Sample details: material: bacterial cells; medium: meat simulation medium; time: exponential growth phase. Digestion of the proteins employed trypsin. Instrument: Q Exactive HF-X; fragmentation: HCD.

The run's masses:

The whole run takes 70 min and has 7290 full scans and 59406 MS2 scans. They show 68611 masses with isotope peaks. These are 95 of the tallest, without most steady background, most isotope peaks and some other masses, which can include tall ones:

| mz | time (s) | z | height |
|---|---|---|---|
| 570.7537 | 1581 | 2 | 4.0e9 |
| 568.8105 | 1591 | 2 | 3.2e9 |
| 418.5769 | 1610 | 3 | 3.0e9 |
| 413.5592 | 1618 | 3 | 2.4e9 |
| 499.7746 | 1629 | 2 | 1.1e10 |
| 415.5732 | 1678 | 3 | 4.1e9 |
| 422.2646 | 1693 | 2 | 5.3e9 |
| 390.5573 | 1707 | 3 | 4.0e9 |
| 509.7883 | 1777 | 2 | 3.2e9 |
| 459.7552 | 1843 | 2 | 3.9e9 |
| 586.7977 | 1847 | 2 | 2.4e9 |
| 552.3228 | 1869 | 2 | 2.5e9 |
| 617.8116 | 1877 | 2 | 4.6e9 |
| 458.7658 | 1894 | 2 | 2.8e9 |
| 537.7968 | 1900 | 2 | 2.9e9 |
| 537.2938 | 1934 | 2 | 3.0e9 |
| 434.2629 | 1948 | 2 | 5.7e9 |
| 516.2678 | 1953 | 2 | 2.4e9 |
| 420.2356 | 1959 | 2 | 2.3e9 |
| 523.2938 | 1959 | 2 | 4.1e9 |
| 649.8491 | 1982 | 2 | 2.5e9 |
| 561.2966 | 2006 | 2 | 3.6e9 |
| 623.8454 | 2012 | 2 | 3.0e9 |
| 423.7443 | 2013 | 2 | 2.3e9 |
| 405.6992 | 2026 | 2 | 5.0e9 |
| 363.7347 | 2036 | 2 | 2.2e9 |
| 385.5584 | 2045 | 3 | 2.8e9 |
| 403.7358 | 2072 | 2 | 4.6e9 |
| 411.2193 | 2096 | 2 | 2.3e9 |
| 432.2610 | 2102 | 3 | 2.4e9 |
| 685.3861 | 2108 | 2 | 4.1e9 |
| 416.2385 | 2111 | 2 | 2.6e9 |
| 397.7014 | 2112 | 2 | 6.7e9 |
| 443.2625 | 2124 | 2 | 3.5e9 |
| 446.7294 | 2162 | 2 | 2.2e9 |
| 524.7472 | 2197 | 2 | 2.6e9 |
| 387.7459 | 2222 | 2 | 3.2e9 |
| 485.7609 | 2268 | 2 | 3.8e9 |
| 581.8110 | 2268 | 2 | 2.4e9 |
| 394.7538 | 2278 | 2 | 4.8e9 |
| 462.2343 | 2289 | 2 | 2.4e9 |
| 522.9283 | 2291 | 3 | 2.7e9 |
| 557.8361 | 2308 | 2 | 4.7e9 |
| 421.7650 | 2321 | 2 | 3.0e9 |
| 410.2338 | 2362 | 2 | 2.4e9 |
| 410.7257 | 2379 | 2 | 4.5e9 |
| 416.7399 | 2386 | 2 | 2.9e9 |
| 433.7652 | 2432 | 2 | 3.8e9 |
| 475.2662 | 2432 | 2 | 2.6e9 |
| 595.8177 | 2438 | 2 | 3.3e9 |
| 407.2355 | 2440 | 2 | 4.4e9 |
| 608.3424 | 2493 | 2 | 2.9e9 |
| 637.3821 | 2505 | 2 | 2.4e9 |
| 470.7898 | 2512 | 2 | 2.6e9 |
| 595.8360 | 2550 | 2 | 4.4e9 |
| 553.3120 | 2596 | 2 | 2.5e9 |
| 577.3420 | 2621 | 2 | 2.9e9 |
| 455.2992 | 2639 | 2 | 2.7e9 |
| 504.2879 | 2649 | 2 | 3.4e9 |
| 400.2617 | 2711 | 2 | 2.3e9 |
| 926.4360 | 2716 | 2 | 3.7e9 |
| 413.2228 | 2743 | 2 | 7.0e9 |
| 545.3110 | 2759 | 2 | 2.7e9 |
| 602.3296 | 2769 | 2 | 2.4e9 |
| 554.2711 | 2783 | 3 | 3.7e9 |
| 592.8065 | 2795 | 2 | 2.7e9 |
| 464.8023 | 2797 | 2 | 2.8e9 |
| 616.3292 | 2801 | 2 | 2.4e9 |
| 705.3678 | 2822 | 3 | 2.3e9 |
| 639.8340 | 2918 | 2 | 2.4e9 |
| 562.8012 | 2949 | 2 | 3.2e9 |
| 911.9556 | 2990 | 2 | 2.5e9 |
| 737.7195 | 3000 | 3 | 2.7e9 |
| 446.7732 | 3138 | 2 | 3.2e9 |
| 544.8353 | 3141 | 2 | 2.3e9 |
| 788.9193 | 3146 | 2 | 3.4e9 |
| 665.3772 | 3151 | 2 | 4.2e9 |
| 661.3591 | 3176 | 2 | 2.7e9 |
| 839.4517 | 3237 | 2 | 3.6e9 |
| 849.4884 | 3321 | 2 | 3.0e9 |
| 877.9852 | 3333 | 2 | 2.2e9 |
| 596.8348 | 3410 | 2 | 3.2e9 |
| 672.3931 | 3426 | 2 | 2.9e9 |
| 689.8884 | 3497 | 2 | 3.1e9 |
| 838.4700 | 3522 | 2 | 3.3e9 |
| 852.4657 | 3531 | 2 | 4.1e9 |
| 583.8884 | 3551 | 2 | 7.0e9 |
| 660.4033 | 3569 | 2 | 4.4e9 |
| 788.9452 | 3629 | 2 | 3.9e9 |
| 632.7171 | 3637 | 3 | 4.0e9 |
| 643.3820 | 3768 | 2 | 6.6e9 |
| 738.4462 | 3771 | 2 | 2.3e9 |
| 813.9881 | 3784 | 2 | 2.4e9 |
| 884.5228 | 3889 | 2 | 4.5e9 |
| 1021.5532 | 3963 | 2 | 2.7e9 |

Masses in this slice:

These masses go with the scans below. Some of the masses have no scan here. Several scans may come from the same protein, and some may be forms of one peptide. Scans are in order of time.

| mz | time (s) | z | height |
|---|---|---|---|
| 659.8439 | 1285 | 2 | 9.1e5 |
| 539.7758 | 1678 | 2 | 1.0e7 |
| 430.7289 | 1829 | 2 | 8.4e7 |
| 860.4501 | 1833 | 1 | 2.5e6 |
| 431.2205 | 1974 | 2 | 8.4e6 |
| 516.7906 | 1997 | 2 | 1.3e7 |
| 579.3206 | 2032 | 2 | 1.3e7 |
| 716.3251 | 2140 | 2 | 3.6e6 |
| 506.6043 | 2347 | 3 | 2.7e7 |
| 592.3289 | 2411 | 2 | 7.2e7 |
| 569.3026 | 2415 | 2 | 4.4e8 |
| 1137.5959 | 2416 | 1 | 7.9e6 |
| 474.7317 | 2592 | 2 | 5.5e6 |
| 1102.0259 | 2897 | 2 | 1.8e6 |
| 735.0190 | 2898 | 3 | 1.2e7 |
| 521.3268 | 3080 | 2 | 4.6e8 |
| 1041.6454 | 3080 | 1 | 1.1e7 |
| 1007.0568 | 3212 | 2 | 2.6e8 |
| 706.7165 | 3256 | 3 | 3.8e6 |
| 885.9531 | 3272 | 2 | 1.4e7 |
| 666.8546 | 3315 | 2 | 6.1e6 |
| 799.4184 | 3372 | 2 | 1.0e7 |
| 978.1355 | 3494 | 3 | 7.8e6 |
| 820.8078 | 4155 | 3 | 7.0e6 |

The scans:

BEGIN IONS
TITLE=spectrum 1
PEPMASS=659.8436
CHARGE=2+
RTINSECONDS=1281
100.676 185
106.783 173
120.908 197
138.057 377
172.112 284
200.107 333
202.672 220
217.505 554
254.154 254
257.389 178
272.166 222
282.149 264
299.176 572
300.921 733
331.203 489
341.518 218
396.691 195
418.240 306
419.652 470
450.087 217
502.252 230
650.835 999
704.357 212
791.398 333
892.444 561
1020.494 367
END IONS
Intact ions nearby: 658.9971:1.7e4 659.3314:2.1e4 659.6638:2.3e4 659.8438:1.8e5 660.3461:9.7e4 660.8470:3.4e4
Ion assignments: 331.203 -> y_3 +PSK, 418.240 -> y_4 +S, 704.357 -> y_7 +AQS, 791.398 -> y_8 +S, 892.444 -> y_9 +T, 1020.494 -> y_10 +Q, 200.107 -> b_2 +QA, 299.176 -> b_3 +V, 502.252 -> y_10-NH3++, 282.149 -> b_3-NH3, 172.112 -> a_2, 650.835 -> prec-H2O++
Shortlist:
#1 QAVQTSAQSSPSK - 0.99
From: Zinc ribbon domain-containing protein (CNY62_00425, A0A1D2K2M3)

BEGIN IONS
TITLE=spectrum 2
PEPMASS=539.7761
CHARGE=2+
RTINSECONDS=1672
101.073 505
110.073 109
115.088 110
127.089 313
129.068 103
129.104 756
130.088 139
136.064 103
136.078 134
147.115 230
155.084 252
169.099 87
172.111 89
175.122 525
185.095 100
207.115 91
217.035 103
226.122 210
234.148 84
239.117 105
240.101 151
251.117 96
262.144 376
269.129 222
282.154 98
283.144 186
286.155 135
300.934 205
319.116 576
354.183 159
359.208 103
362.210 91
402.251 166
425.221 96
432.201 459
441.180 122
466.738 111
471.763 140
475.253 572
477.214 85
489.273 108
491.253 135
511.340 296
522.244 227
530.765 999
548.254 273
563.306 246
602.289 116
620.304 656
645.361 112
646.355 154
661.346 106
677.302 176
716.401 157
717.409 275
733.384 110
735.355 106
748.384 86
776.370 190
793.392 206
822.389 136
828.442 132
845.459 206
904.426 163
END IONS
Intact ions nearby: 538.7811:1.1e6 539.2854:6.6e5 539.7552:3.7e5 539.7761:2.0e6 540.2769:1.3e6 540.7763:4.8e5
Ion assignments: 175.122 -> y_1 +R, 402.251 -> y_3 +VQ, 793.392 -> y_6 +FDE, 475.253 -> y_7++ +R, 286.155 -> b_2 +ER, 548.254 -> b_4 +FD, 677.302 -> b_5 +E, 776.370 -> b_6 +V, 904.426 -> b_7 +Q, 466.738 -> y_7-NH3++, 269.129 -> b_2-NH3, 530.765 -> prec-H2O++, 101.073 -> immonium Q
Shortlist:
#1 ERFDEVQR - 0.99
From: Regulator (rnyF, A0A1D2LH24)

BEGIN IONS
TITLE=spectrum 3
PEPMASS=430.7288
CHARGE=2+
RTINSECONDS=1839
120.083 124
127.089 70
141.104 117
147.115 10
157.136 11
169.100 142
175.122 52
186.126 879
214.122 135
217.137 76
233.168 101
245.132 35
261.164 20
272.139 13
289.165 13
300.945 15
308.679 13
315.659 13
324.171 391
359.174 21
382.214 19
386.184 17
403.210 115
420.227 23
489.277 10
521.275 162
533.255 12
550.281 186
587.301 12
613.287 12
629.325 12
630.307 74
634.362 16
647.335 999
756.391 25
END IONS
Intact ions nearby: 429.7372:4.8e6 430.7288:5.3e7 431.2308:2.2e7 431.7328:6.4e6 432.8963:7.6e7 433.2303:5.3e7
Ion assignments: 175.122 -> y_1 +R, 289.165 -> y_2 +N, 403.210 -> y_3 +N, 550.281 -> y_4 +F, 647.335 -> y_5 +P, 324.171 -> y_5++, 214.122 -> b_2 +NV, 272.139 -> y_2-NH3, 386.184 -> y_3-NH3, 533.255 -> y_4-NH3, 630.307 -> y_5-NH3, 315.659 -> y_5-NH3++, 186.126 -> a_2, 217.137 -> PF-CO internal, 245.132 -> PF internal, 359.174 -> PFN internal, 120.083 -> immonium F
Shortlist:
#1 NVPFNNR - 0.99
From: Peptide ABC transporter substrate-binding protein (oppA, A0A1D2KMJ9)

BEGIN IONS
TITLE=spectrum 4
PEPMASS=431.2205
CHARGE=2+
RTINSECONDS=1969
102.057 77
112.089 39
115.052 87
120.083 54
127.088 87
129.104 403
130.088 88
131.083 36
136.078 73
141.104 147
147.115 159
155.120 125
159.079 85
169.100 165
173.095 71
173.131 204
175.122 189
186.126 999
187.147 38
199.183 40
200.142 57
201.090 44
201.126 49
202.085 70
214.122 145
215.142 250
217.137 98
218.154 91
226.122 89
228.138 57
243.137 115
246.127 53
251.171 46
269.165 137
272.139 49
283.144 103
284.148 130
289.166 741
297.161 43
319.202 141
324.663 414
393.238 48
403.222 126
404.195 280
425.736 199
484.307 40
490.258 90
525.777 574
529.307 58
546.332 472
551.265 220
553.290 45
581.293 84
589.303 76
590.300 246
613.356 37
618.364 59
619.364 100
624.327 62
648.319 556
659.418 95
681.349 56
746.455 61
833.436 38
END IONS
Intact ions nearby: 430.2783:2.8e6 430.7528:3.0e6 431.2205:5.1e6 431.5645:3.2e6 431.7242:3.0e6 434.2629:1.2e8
Against scan 3, this peptide measures about 0.98 Da heavier. Recurring here: scan 3's b_2, y_1 and y_2. Moved by the same mass, divided by the ion's charge: that scan's y_3 to 404.195, y_4 to 551.265, y_5 to 648.319, y_5++ to 324.663.
Ion assignments: 175.122 -> y_1 +R, 289.166 -> y_2 +N, 404.195 -> y_3 +N[+0.9840], 551.265 -> y_4 +F, 648.319 -> y_5 +P, 324.663 -> y_5++, 214.122 -> b_2 +NV, 272.139 -> y_2-NH3, 186.126 -> a_2, 112.089 -> immonium R-NH3, 120.083 -> immonium F
Shortlist:
#1 NVPFN[+0.9840]NR - 0.99
From: Peptide ABC transporter substrate-binding protein (oppA, A0A1D2KMJ9)

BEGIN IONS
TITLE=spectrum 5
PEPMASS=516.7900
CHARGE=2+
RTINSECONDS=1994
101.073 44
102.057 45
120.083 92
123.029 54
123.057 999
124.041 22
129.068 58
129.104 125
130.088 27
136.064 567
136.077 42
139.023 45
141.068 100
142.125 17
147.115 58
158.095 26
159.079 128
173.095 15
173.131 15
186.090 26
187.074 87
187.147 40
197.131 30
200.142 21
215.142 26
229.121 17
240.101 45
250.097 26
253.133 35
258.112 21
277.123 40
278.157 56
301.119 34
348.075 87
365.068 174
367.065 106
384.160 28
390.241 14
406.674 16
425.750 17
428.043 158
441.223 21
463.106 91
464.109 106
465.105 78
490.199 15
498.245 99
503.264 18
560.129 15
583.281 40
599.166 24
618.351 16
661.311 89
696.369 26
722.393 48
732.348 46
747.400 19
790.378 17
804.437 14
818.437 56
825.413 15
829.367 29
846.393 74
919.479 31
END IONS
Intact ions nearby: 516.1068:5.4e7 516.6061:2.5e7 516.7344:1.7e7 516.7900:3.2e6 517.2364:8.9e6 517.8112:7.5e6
Ion assignments: 147.115 -> y_1 +K, 390.241 -> y_4 +AAT, 618.351 -> y_6 +EV, 747.400 -> y_7 +E, 818.437 -> y_8 +A, 919.479 -> y_9 +T, 215.142 -> b_2 +LT, 129.104 -> y_1-H2O, 130.088 -> y_1-NH3, 197.131 -> b_2-H2O, 696.369 -> b_7-H2O, 187.147 -> a_2, 102.057 -> immonium E
Shortlist:
#1 LTAEEVAATK - 0.90
From: Carboxylesterase (yodD, A0A1D2KER2)
Probable second peptide in the scan: GENAYGYMK, 2+, precursor 516.74. Ions: 187.074 -> b_2, 278.157 -> y_2, 301.119 -> b_3, 441.223 -> y_3, 498.245 -> y_4, 661.311 -> y_5, 732.348 -> y_6, 846.393 -> y_7

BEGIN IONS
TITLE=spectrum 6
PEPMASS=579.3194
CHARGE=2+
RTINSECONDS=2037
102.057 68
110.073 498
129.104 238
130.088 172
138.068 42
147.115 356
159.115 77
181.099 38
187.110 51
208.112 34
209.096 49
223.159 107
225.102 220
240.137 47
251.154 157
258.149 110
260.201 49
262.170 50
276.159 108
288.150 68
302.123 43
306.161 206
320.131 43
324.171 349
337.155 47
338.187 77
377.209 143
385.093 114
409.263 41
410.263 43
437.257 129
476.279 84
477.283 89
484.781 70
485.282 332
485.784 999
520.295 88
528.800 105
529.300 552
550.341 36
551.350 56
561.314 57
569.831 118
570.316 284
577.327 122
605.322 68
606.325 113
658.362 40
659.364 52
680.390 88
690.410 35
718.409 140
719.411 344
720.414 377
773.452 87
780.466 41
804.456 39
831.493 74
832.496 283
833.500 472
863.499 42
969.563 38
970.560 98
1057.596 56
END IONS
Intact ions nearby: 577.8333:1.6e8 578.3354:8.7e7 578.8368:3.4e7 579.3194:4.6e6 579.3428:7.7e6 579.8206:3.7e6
Ion assignments: 147.115 -> y_1 +K, 260.201 -> y_2 +L, 577.327 -> y_5 +SET, 690.410 -> y_6 +I, 804.456 -> y_7 +N, 129.104 -> y_1-H2O, 130.088 -> y_1-NH3, 208.112 -> b_2-H2O, 209.096 -> b_2-NH3, 337.155 -> b_3-NH3, 570.316 -> prec-H2O++, 102.057 -> immonium E
Shortlist:
#1 QPQNISETLK - 0.90
From: phosphoenolpyruvate--glycerone phosphotransferase (dhaL, A0A1D2KTQ8)
Probable second peptide in the scan: VSHLIEVTEK, 2+, precursor 577.83. Ions: 187.110 -> b_2, 276.159 -> y_2, 324.171 -> b_3, 377.209 -> y_3, 437.257 -> b_4, 476.279 -> y_4, 550.341 -> b_5, 605.322 -> y_5, 718.409 -> y_6, 831.493 -> y_7

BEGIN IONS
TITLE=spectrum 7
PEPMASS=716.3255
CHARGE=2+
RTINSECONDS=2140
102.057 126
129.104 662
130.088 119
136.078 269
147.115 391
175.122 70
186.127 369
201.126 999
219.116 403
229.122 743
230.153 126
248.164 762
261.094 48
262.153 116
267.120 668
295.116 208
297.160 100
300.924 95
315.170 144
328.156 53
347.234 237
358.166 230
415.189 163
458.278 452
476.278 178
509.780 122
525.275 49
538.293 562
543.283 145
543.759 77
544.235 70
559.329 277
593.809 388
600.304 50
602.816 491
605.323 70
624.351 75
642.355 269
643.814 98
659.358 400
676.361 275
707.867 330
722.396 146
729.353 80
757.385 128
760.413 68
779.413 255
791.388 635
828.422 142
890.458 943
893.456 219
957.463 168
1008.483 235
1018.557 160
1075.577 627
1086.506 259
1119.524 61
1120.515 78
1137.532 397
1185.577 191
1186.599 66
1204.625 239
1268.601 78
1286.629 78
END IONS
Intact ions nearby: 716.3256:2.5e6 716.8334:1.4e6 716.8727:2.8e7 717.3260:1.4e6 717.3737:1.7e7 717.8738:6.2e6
Ion assignments: 175.122 -> y_1 +R, 262.153 -> y_2 +S, 458.278 -> y_4 +PV, 559.329 -> y_5 +T, 722.396 -> y_6 +Y, 779.413 -> y_7 +G, 893.456 -> y_8 +N, 1008.483 -> y_9 +D, 1137.532 -> y_10 +E, 295.116 -> b_2 +YM, 1119.524 -> y_10-H2O, 1120.515 -> y_10-NH3, 267.120 -> a_2, 102.057 -> immonium E, 136.078 -> immonium Y
Shortlist:
#1 YMEDNGYTPVSR - 0.99
From: Putative disulfide oxidoreductase YuzD (BTBSAS_220036, A0A2X0S6Z3)
Probable second peptide in the scan: DLEGKVDAEEVTK, 2+, precursor 716.87. Ions: 147.115 -> y_1, 229.122 -> b_2, 248.164 -> y_2, 347.234 -> y_3, 358.166 -> b_3, 415.189 -> b_4, 476.278 -> y_4, 543.283 -> b_5, 605.323 -> y_5, 642.355 -> b_6, 676.361 -> y_6, 757.385 -> b_7, 791.388 -> y_7, 828.422 -> b_8, 890.458 -> y_8, 957.463 -> b_9, 1018.557 -> y_9, 1075.577 -> y_10, 1086.506 -> b_10, 1185.577 -> b_11, 1204.625 -> y_11, 1286.629 -> b_12

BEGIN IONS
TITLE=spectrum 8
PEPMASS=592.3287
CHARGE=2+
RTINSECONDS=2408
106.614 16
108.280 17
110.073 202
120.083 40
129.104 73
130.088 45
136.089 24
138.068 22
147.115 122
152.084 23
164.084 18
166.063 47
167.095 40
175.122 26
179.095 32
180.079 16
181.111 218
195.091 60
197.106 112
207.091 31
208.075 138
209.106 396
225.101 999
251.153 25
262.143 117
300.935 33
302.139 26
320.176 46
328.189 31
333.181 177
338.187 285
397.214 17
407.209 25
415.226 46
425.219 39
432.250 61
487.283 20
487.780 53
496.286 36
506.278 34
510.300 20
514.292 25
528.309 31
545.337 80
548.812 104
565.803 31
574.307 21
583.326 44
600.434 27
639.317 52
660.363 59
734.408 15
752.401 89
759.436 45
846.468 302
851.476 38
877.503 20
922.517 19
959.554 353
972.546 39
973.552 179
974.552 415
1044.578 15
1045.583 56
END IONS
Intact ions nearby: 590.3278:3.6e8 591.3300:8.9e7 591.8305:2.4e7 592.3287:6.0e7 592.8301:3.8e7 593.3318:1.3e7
Ion assignments: 147.115 -> y_1 +K, 262.143 -> y_2 +D, 333.181 -> y_3 +A, 432.250 -> y_4 +V, 545.337 -> y_5 +L, 660.363 -> y_6 +D, 759.436 -> y_7 +V, 846.468 -> y_8 +S, 959.554 -> y_9 +L, 548.812 -> y_10++ +H, 225.101 -> b_2 +SH, 338.187 -> b_3 +L, 425.219 -> b_4 +S, 639.317 -> b_6 +VD, 752.401 -> b_7 +L, 851.476 -> b_8 +V, 922.517 -> b_9 +A, 129.104 -> y_1-H2O, 130.088 -> y_1-NH3, 415.226 -> y_4-NH3, 528.309 -> y_5-NH3, 207.091 -> b_2-H2O, 320.176 -> b_3-H2O, 407.209 -> b_4-H2O, 506.278 -> b_5-H2O, 197.106 -> a_2, 583.326 -> prec-H2O++, 251.153 -> HL internal, 302.139 -> SVD internal, 328.189 -> VDL internal, 110.073 -> immonium H
Shortlist:
#1 SHLSVDLVADK - 0.99
From: Uncharacterized protein (BTBSAS_40023, A0A1D2LM33)

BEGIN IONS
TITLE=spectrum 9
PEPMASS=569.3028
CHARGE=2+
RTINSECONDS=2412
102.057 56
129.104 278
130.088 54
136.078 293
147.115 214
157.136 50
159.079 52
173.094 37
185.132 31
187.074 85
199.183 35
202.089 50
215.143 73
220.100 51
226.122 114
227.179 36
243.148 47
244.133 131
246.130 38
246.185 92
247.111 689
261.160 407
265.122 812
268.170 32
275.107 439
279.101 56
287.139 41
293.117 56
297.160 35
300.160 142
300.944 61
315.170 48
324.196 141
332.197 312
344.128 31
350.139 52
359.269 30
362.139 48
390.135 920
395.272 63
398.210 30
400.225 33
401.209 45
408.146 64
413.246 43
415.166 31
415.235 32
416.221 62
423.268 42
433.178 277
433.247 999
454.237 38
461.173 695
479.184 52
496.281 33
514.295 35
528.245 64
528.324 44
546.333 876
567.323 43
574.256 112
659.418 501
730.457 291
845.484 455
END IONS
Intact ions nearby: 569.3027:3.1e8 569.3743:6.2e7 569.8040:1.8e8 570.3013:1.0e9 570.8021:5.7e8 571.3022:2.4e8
Ion assignments: 147.115 -> y_1 +K, 261.160 -> y_2 +N, 332.197 -> y_3 +A, 433.247 -> y_4 +T, 546.333 -> y_5 +I, 659.418 -> y_6 +L, 730.457 -> y_7 +A, 845.484 -> y_8 +D, 293.117 -> b_2 +EY, 408.146 -> b_3 +D, 479.184 -> b_4 +A, 129.104 -> y_1-H2O, 130.088 -> y_1-NH3, 243.148 -> y_2-H2O, 244.133 -> y_2-NH3, 315.170 -> y_3-NH3, 415.235 -> y_4-H2O, 416.221 -> y_4-NH3, 528.324 -> y_5-H2O, 275.107 -> b_2-H2O, 390.135 -> b_3-H2O, 461.173 -> b_4-H2O, 574.256 -> b_5-H2O, 102.057 -> a_1, 265.122 -> a_2, 157.136 -> AL-CO internal, 159.079 -> DA-CO internal, 173.094 -> TA internal, 185.132 -> AL internal, 187.074 -> DA internal, 199.183 -> LI-CO internal, 215.143 -> IT internal, 227.179 -> LI internal, 279.101 -> YD internal, 287.139 -> TAN internal, 300.160 -> DAL internal, 350.139 -> YDA internal, 400.225 -> ITAN internal, 413.246 -> DALI internal, 136.078 -> immonium Y
Shortlist:
#1 EYDALITANK - 0.99
From: Peptide ABC transporter substrate-binding protein (oppA, A0A1D2KMJ9)

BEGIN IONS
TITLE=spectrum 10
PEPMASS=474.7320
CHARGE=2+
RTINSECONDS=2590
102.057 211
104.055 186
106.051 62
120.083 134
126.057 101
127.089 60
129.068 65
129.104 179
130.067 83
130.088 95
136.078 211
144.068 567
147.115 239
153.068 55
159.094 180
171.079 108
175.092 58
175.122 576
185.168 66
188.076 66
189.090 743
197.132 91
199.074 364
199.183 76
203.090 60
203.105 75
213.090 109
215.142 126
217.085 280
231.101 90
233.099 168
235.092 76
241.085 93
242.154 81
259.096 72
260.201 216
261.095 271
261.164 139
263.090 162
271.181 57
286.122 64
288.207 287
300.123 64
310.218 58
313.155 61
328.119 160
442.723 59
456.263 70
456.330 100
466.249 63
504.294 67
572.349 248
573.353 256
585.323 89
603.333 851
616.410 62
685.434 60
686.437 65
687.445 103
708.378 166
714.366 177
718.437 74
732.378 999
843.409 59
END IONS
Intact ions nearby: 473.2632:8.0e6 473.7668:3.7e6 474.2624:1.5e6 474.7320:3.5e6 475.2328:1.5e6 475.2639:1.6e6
Ion assignments: 175.122 -> y_1 +R, 288.207 -> y_2 +L, 603.333 -> y_4 +EW, 732.378 -> y_5 +E, 217.085 -> b_2 +DT, 271.181 -> y_2-NH3, 585.323 -> y_4-H2O, 714.366 -> y_5-H2O, 199.074 -> b_2-H2O, 328.119 -> b_3-H2O, 189.090 -> a_2, 203.105 -> TE-CO internal, 213.090 -> TE-H2O internal, 231.101 -> TE internal, 241.085 -> EE-H2O internal, 259.096 -> EE internal, 102.057 -> immonium E, 159.094 -> immonium W
Shortlist:
#1 DTEEWLR - 0.85
#2 something else - 0.15
From: Putative disulfide oxidoreductase YuzD (BTBSAS_220036, A0A2X0S6Z3)

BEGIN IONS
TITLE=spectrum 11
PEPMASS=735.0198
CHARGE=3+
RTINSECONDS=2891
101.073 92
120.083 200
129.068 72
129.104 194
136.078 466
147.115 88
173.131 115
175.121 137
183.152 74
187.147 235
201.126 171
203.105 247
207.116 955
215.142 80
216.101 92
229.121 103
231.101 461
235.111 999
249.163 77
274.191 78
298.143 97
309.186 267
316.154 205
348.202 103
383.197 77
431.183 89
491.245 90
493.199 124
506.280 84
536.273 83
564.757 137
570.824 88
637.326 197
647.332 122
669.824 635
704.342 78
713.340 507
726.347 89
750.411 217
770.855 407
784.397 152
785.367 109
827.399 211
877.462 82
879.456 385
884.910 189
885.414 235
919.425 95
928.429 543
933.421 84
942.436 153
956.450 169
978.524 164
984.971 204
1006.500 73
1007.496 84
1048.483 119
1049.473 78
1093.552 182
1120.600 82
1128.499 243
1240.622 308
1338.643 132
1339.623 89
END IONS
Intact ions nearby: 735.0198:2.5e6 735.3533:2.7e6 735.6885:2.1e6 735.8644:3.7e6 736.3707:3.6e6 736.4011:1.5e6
Ion assignments: 175.121 -> y_1 +R, 491.245 -> y_4 +NMA, 647.332 -> y_6 +GV, 784.397 -> y_7 +H, 956.450 -> y_9 +GD, 1128.499 -> y_11 +GD, 564.757 -> y_11++, 1338.643 -> y_13 +PI, 669.824 -> y_13++, 713.340 -> y_14++ +S, 770.855 -> y_15++ +D, 827.399 -> y_16++ +L, 884.910 -> y_17++ +D, 928.429 -> y_18++ +S, 984.971 -> y_19++ +L, 235.111 -> b_2 +AY, 704.342 -> y_14-H2O++, 919.425 -> y_18-H2O++, 207.116 -> a_2, 173.131 -> LS-CO internal, 201.126 -> LS internal, 229.121 -> DL internal, 298.143 -> LSD-H2O internal, 316.154 -> LSD internal, 383.197 -> PIGD internal, 431.183 -> SDLD internal, 136.078 -> immonium Y, 885.414 -> y_17++ 13C
Shortlist:
#1 AYLSDLDSPIGDGDHGVNMAR - 0.99
From: phosphoenolpyruvate--glycerone phosphotransferase (dhaL, A0A1D2KTQ8)
Probable second peptide in the scan: TEFDVELTSAGSSK, 2+, precursor 735.86. Ions: 147.115 -> y_1, 231.101 -> b_2, 493.199 -> b_4, 536.273 -> y_6, 637.326 -> y_7, 750.411 -> y_8, 879.456 -> y_9, 978.524 -> y_10, 1093.552 -> y_11, 1240.622 -> y_12

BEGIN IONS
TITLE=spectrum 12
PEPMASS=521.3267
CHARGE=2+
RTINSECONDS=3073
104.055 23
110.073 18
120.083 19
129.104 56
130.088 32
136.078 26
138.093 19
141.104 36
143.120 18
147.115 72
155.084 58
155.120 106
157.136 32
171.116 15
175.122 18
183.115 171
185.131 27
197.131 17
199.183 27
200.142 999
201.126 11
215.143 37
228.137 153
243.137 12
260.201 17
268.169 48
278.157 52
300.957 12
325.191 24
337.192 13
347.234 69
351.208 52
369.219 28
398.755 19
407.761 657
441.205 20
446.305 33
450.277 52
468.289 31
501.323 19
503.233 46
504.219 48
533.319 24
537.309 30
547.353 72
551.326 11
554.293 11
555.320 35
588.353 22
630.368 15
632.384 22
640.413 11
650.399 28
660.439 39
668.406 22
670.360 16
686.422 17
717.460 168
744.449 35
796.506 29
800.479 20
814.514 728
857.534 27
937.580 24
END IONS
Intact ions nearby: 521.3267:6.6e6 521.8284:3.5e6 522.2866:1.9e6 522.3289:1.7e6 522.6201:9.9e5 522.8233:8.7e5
Ion assignments: 147.115 -> y_1 +K, 260.201 -> y_2 +L, 347.234 -> y_3 +S, 446.305 -> y_4 +V, 547.353 -> y_5 +T, 660.439 -> y_6 +L, 717.460 -> y_7 +G, 814.514 -> y_8 +P, 407.761 -> y_8++, 228.137 -> b_2 +NL, 325.191 -> b_3 +P, 129.104 -> y_1-H2O, 130.088 -> y_1-NH3, 796.506 -> y_8-H2O, 398.755 -> y_8-H2O++, 200.142 -> a_2, 143.120 -> GL-CO internal, 155.084 -> PG internal, 171.116 -> GL internal, 183.115 -> TV-H2O internal, 197.131 -> LT-H2O internal, 201.126 -> TV internal, 215.143 -> LT internal, 268.169 -> LPG internal, 369.219 -> PGLT internal, 468.289 -> PGLTV internal, 555.320 -> PGLTVS internal
Shortlist:
#1 NLPGLTVSLK - 0.99
From: Peptide ABC transporter substrate-binding protein (oppA, A0A1D2KMJ9)

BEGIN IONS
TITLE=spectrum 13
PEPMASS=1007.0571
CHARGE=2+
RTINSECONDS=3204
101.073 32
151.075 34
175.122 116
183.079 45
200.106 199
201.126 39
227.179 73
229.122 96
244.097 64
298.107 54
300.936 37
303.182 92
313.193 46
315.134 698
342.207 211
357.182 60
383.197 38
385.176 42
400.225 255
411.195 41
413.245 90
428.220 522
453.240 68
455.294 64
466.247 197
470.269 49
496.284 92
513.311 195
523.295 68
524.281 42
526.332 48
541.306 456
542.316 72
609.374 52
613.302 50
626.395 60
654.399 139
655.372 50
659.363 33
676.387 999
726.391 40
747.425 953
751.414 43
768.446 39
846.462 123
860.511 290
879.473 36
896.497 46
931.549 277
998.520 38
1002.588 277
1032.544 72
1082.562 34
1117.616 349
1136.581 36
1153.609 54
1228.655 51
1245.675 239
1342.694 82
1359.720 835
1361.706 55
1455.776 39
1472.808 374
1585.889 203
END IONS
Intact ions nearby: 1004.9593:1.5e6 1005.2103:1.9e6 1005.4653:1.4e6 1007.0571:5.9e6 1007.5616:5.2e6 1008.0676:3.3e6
Ion assignments: 175.122 -> y_1 +R, 303.182 -> y_2 +Q, 466.247 -> y_3 +Y, 676.387 -> y_5 +PI, 747.425 -> y_6 +A, 860.511 -> y_7 +I, 931.549 -> y_8 +A, 1002.588 -> y_9 +A, 1117.616 -> y_10 +D, 1245.675 -> y_11 +Q, 1359.720 -> y_12 +N, 1472.808 -> y_13 +I, 1585.889 -> y_14 +L, 200.106 -> b_2 +AQ, 315.134 -> b_3 +D, 428.220 -> b_4 +I, 541.306 -> b_5 +L, 896.497 -> b_8 +INQ, 1082.562 -> b_10 +DA, 1153.609 -> b_11 +A, 659.363 -> y_5-NH3, 1228.655 -> y_11-NH3, 1342.694 -> y_12-NH3, 1455.776 -> y_13-NH3, 183.079 -> b_2-NH3, 298.107 -> b_3-NH3, 411.195 -> b_4-NH3, 523.295 -> b_5-H2O, 524.281 -> b_5-NH3, 751.414 -> b_7-NH3, 879.473 -> b_8-NH3, 1136.581 -> b_11-NH3, 400.225 -> a_4, 513.311 -> a_5, 201.126 -> DI-CO internal, 227.179 -> IL internal, 229.122 -> DI internal, 244.097 -> QD internal, 342.207 -> DIL internal, 357.182 -> QDI internal, 455.294 -> DILI internal, 470.269 -> QDIL internal, 101.073 -> immonium Q
Shortlist:
#1 AQDILINQDAAIAPIYQR - 0.99
From: Peptide ABC transporter substrate-binding protein (oppA, A0A1D2KMJ9)

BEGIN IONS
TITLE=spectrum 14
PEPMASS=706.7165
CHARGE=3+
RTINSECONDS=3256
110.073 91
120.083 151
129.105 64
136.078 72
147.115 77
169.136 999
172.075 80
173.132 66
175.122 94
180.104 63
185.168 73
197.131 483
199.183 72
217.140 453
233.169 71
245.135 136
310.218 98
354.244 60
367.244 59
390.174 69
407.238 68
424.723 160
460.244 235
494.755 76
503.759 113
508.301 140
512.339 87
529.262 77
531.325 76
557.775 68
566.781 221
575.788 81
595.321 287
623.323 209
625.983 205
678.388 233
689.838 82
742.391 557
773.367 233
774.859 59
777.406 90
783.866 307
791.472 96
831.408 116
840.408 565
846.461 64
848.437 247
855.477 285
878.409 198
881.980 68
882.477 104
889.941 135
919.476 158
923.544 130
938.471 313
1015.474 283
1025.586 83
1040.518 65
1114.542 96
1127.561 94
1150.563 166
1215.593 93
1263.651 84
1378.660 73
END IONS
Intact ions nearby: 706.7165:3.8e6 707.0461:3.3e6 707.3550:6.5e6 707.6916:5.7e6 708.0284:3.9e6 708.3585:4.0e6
Ion assignments: 147.115 -> y_1 +K, 407.238 -> y_3 +M[+15.9949]L, 595.321 -> y_5 +ST, 742.391 -> y_6 +F, 855.477 -> y_7 +L, 1025.586 -> y_9 +GL, 623.323 -> b_6, 777.406 -> b_8 +PG, 848.437 -> b_9 +A, 424.723 -> b_9++, 919.476 -> b_10 +A, 460.244 -> b_10++, 503.759 -> b_11++ +S, 1150.563 -> b_13 +SG, 575.788 -> b_13++, 1263.651 -> b_14 +L, 129.105 -> y_1-H2O, 531.325 -> y_5-CH4SO, 678.388 -> y_6-CH4SO, 791.472 -> y_7-CH4SO, 494.755 -> b_11-H2O++, 566.781 -> b_13-H2O++, 173.132 -> a_2, 110.073 -> immonium H, 120.083 -> immonium F
Shortlist:
#1 SIGHIDPGAASSGLLFSTM[+15.9949]LK - 0.90
From: phosphoenolpyruvate--glycerone phosphotransferase (dhaL, A0A1D2KTQ8)

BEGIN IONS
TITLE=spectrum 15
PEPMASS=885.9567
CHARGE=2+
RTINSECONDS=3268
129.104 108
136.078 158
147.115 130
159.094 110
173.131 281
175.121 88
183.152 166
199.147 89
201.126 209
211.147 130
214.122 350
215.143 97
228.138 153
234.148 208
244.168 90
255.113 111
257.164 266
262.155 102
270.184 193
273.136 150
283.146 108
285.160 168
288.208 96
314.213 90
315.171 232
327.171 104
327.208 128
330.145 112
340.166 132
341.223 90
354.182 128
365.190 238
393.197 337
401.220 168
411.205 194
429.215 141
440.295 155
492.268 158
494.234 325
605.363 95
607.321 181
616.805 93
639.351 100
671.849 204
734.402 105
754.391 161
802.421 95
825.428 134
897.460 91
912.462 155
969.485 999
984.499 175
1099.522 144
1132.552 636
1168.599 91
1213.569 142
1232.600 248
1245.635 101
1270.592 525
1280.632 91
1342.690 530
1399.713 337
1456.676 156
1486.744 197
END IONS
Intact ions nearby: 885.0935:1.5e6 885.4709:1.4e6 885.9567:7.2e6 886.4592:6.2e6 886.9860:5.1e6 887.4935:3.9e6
Ion assignments: 147.115 -> y_1 +K, 234.148 -> y_2 +S, 365.190 -> y_3 +M, 494.234 -> y_4 +E, 607.321 -> y_5 +I, 754.391 -> y_6 +F, 825.428 -> y_7 +A, 912.462 -> y_8 +S, 969.485 -> y_9 +G, 1132.552 -> y_10 +Y, 1245.635 -> y_11 +L, 1342.690 -> y_12 +P, 671.849 -> y_12++, 1399.713 -> y_13 +G, 1486.744 -> y_14 +S, 214.122 -> b_3 +VGG, 285.160 -> b_4 +A, 429.215 -> b_6 +SG, 639.351 -> b_8 +PL, 802.421 -> b_9 +Y, 354.182 -> b_5-H2O, 411.205 -> b_6-H2O, 129.104 -> a_2, 257.164 -> a_4, 401.220 -> a_6, 183.152 -> PL-CO internal, 211.147 -> PL internal, 136.078 -> immonium Y
Shortlist:
#1 VGGASGPLYGSAFIEMSK - 0.99
From: phosphoenolpyruvate--glycerone phosphotransferase (dhaL, A0A1D2KTQ8)
Probable second peptide in the scan: SLNWGNDSYELVMSR, 2+, precursor 885.92. Ions: 175.121 -> y_1, 201.126 -> b_2, 262.155 -> y_2, 315.171 -> b_3, 393.197 -> y_3, 492.268 -> y_4, 734.402 -> y_6, 897.460 -> y_7, 984.499 -> y_8, 1099.522 -> y_9, 1213.569 -> y_10, 1270.592 -> y_11, 1456.676 -> y_12

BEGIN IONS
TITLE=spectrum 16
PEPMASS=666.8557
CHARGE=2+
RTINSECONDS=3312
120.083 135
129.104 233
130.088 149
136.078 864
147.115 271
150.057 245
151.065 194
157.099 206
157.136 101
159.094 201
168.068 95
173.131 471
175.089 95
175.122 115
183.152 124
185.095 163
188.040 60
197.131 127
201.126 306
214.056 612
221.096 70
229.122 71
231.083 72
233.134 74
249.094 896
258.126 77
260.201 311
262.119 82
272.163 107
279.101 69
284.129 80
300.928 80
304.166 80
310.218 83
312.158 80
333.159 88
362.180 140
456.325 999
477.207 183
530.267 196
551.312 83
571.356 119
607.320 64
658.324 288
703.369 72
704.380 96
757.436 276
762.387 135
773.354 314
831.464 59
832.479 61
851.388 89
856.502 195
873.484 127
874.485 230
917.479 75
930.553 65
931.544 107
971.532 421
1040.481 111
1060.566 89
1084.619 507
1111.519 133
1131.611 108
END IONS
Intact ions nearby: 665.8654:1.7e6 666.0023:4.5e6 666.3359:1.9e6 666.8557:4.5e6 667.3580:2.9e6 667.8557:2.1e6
Ion assignments: 147.115 -> y_1 +K, 260.201 -> y_2 +I, 456.325 -> y_4 +PV, 571.356 -> y_5 +D, 757.436 -> y_6 +W, 856.502 -> y_7 +V, 971.532 -> y_8 +D, 1084.619 -> y_9 +L, 249.094 -> b_2 +TM[+15.9949], 362.180 -> b_3 +L, 477.207 -> b_4 +D, 129.104 -> y_1-H2O, 130.088 -> y_1-NH3, 185.095 -> b_2-CH4SO, 231.083 -> b_2-H2O, 221.096 -> a_2, 197.131 -> PV internal, 201.126 -> LD-CO internal, 229.122 -> LD internal, 310.218 -> PVI internal, 312.158 -> DPV internal, 159.094 -> immonium W
Shortlist:
#1 TM[+15.9949]LDVWDPVIK - 0.99
From: phosphoenolpyruvate--glycerone phosphotransferase (dhaL, A0A1D2KTQ8)

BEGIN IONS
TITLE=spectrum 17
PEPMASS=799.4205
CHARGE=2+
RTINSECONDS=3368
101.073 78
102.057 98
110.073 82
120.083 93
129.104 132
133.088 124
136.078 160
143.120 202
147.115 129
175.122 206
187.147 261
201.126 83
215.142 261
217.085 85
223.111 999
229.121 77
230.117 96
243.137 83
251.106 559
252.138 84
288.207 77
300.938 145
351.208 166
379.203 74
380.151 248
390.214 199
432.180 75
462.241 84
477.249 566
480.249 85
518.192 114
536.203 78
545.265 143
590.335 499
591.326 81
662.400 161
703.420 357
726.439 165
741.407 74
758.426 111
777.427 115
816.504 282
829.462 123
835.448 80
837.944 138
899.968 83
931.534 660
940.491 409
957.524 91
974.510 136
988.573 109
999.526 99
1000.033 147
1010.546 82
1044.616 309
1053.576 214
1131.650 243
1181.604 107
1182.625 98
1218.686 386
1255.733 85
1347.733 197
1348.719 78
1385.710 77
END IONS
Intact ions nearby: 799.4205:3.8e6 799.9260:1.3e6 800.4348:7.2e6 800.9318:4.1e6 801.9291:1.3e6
Ion assignments: 175.122 -> y_1 +R, 390.214 -> y_3 +SQ, 477.249 -> y_4 +S, 590.335 -> y_5 +L, 703.420 -> y_6 +L, 816.504 -> y_7 +L, 931.534 -> y_8 +D, 1044.616 -> y_9 +I, 1131.650 -> y_10 +S, 1218.686 -> y_11 +S, 1347.733 -> y_12 +E, 251.106 -> b_2 +SY, 380.151 -> b_3 +E, 536.203 -> b_5-H2O, 223.111 -> a_2, 201.126 -> SI internal, 217.085 -> ES internal, 229.121 -> ID internal, 101.073 -> immonium Q, 102.057 -> immonium E, 136.078 -> immonium Y
Shortlist:
#1 SYESSIDLLLSSQR - 0.99
From: Zinc ribbon domain-containing protein (CNY62_00425, A0A1D2K2M3)

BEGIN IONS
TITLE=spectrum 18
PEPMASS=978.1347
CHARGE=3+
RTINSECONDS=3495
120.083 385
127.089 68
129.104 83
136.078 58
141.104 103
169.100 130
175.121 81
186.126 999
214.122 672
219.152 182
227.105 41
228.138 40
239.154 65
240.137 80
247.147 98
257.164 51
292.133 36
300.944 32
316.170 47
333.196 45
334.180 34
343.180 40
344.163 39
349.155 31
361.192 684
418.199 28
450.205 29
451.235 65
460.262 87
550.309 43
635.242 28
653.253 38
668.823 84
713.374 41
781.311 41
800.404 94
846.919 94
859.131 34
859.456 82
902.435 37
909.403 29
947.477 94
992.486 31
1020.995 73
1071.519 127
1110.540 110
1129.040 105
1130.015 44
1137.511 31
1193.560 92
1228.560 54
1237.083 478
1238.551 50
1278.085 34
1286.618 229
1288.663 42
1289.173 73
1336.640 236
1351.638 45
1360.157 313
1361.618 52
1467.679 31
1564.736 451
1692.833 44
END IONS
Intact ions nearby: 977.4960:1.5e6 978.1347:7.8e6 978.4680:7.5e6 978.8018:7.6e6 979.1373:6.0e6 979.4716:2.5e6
Ion assignments: 175.121 -> y_1 +R, 451.235 -> y_3 +FE, 550.309 -> y_4 +V, 713.374 -> y_5 +Y, 800.404 -> y_6 +S, 947.477 -> y_7 +F, 1110.540 -> y_8 +Y, 1336.640 -> y_10 +PE, 668.823 -> y_10++, 1467.679 -> y_11 +M, 1564.736 -> y_12 +P, 1692.833 -> y_13 +K, 846.919 -> y_13++, 992.486 -> y_15++ +YQ, 1020.995 -> y_16++ +G, 1071.519 -> y_17++ +T, 1129.040 -> y_18++ +D, 1193.560 -> y_19++ +E, 1237.083 -> y_20++ +S, 1286.618 -> y_21++ +V, 214.122 -> b_2 +NV, 361.192 -> b_3 +F, 460.262 -> b_4 +V, 902.435 -> y_14-NH3++, 1228.560 -> y_20-NH3++, 1278.085 -> y_21-NH3++, 343.180 -> b_3-H2O, 344.163 -> b_3-NH3, 1351.638 -> b_12-NH3, 186.126 -> a_2, 333.196 -> a_3, 219.152 -> VF-CO internal, 227.105 -> PE internal, 247.147 -> VF internal, 257.164 -> QK internal, 292.133 -> YQ internal, 316.170 -> FVS-H2O internal, 334.180 -> FVS internal, 349.155 -> GYQ internal, 450.205 -> TGYQ internal, 120.083 -> immonium F, 136.078 -> immonium Y
Shortlist:
#1 NVFVSEDTGYQKPMPEYFSYVFER - 0.99
From: Noncanonical pyrimidine nucleotidase, YjjG family (pynN, A0A1D2L2L1)

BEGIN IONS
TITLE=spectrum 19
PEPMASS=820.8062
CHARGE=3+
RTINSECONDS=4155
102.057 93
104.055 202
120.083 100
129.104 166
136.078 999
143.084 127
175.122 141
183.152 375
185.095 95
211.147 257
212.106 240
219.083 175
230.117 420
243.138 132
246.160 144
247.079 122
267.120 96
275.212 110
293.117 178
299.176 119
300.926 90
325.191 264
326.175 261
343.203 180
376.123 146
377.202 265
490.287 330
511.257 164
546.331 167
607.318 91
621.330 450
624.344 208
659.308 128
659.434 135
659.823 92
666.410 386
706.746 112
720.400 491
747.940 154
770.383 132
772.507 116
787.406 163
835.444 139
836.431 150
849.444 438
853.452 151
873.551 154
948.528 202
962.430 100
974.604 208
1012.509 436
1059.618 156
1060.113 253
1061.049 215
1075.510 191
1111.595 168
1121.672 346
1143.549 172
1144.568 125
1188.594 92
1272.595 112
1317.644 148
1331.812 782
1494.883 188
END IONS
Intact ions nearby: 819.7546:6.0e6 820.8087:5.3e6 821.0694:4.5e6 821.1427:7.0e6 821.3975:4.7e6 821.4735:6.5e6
Ion assignments: 275.212 -> y_2 +KK, 546.331 -> y_5 +AAE, 772.507 -> y_7 +IL, 873.551 -> y_8 +T, 974.604 -> y_9 +T, 1121.672 -> y_10 +F, 1331.812 -> y_12 +PI, 666.410 -> y_12++, 1494.883 -> y_13 +Y, 747.940 -> y_13++, 1059.618 -> y_19++, 706.746 -> y_19+++, 230.117 -> b_2 +QT, 343.203 -> b_3 +L, 853.452 -> b_8, 129.104 -> y_1-H2O, 212.106 -> b_2-H2O, 325.191 -> b_3-H2O, 326.175 -> b_3-NH3, 835.444 -> b_8-H2O, 836.431 -> b_8-NH3, 948.528 -> b_9-H2O, 1111.595 -> b_10-H2O, 143.084 -> AA internal, 183.152 -> LP-CO internal, 211.147 -> LP internal, 299.176 -> NAL internal, 511.257 -> PLDNA internal, 624.344 -> PLDNAL internal, 102.057 -> immonium E, 120.083 -> immonium F, 136.078 -> immonium Y, 1060.113 -> y_19++ 13C
Shortlist:
#1 QTLPLDNALYPIFTTILAAEKK - 0.99
From: Uncharacterized protein (BTBSAS_40023, A0A1D2LM33)
Probable second peptide in the scan: DMELDKETLLEMYEVMLMAR, 3+, precursor 820.73. Ions: 175.122 -> y_1, 246.160 -> y_2, 247.079 -> b_2, 376.123 -> b_3, 377.202 -> y_3, 490.287 -> y_4, 621.330 -> y_5, 720.400 -> y_6, 849.444 -> y_7, 962.430 -> b_8, 1012.509 -> y_8, 1075.510 -> b_9, 1143.549 -> y_9, 1188.594 -> b_10, 1272.595 -> y_10, 1317.644 -> b_11

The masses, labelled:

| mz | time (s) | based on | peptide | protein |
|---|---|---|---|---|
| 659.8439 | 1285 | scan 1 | QAVQTSAQSSPSK | Zinc ribbon domain-containing protein (A0A1D2K2M3) |
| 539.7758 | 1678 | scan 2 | ERFDEVQR | rnyF |
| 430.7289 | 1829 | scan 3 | NVPFNNR | oppA |
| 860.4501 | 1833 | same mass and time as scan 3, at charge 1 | NVPFNNR | oppA |
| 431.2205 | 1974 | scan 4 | NVPFN[+0.9840]NR | oppA |
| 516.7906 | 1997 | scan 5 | LTAEEVAATK | yodD |
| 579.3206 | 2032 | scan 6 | QPQNISETLK | dhaL |
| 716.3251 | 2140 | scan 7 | YMEDNGYTPVSR | Putative disulfide oxidoreductase YuzD (A0A2X0S6Z3) |
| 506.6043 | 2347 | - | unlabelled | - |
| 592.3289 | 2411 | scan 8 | SHLSVDLVADK | Uncharacterized protein (A0A1D2LM33) |
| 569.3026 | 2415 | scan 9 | EYDALITANK | oppA |
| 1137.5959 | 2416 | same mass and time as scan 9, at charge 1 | EYDALITANK | oppA |
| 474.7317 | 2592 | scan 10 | DTEEWLR | Putative disulfide oxidoreductase YuzD (A0A2X0S6Z3) |
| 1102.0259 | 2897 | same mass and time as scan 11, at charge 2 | AYLSDLDSPIGDGDHGVNMAR | dhaL |
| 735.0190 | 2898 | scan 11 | AYLSDLDSPIGDGDHGVNMAR | dhaL |
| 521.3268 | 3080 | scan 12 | NLPGLTVSLK | oppA |
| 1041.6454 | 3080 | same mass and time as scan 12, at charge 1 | NLPGLTVSLK | oppA |
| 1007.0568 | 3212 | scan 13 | AQDILINQDAAIAPIYQR | oppA |
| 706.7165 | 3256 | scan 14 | SIGHIDPGAASSGLLFSTM[+15.9949]LK | dhaL |
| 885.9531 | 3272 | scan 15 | VGGASGPLYGSAFIEMSK | dhaL |
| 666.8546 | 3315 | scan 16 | TM[+15.9949]LDVWDPVIK | dhaL |
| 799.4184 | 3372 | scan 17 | SYESSIDLLLSSQR | Zinc ribbon domain-containing protein (A0A1D2K2M3) |
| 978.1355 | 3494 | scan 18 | NVFVSEDTGYQKPMPEYFSYVFER | pynN |
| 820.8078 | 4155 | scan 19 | QTLPLDNALYPIFTTILAAEKK | Uncharacterized protein (A0A1D2LM33) |

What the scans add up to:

- Scans 1 and 17: 2 peptides of Zinc ribbon domain-containing protein (CNY62_00425, A0A1D2K2M3). These scans cover residues 47-59 and 127-140 of its 309 residues.
- Scans 3, 4, 9, 12 and 13: 4 peptides of Peptide ABC transporter substrate-binding protein (oppA, A0A1D2KMJ9). These scans cover residues 420-436, 481-490 and 507-524 of its 554 residues.
- Scans 6, 11, 14, 15 and 16: 5 peptides of phosphoenolpyruvate--glycerone phosphotransferase (dhaL, A0A1D2KTQ8). These scans cover residues 23-43, 56-65, 75-92, 126-136 and 172-192 of its 198 residues.
- Scans 7 and 10: 2 peptides of Putative disulfide oxidoreductase YuzD (BTBSAS_220036, A0A2X0S6Z3). These scans cover residues 27-33 and 98-109 of its 115 residues.
- Scans 8 and 19: 2 peptides of Uncharacterized protein (BTBSAS_40023, A0A1D2LM33). These scans cover residues 73-94 and 185-195 of its 222 residues.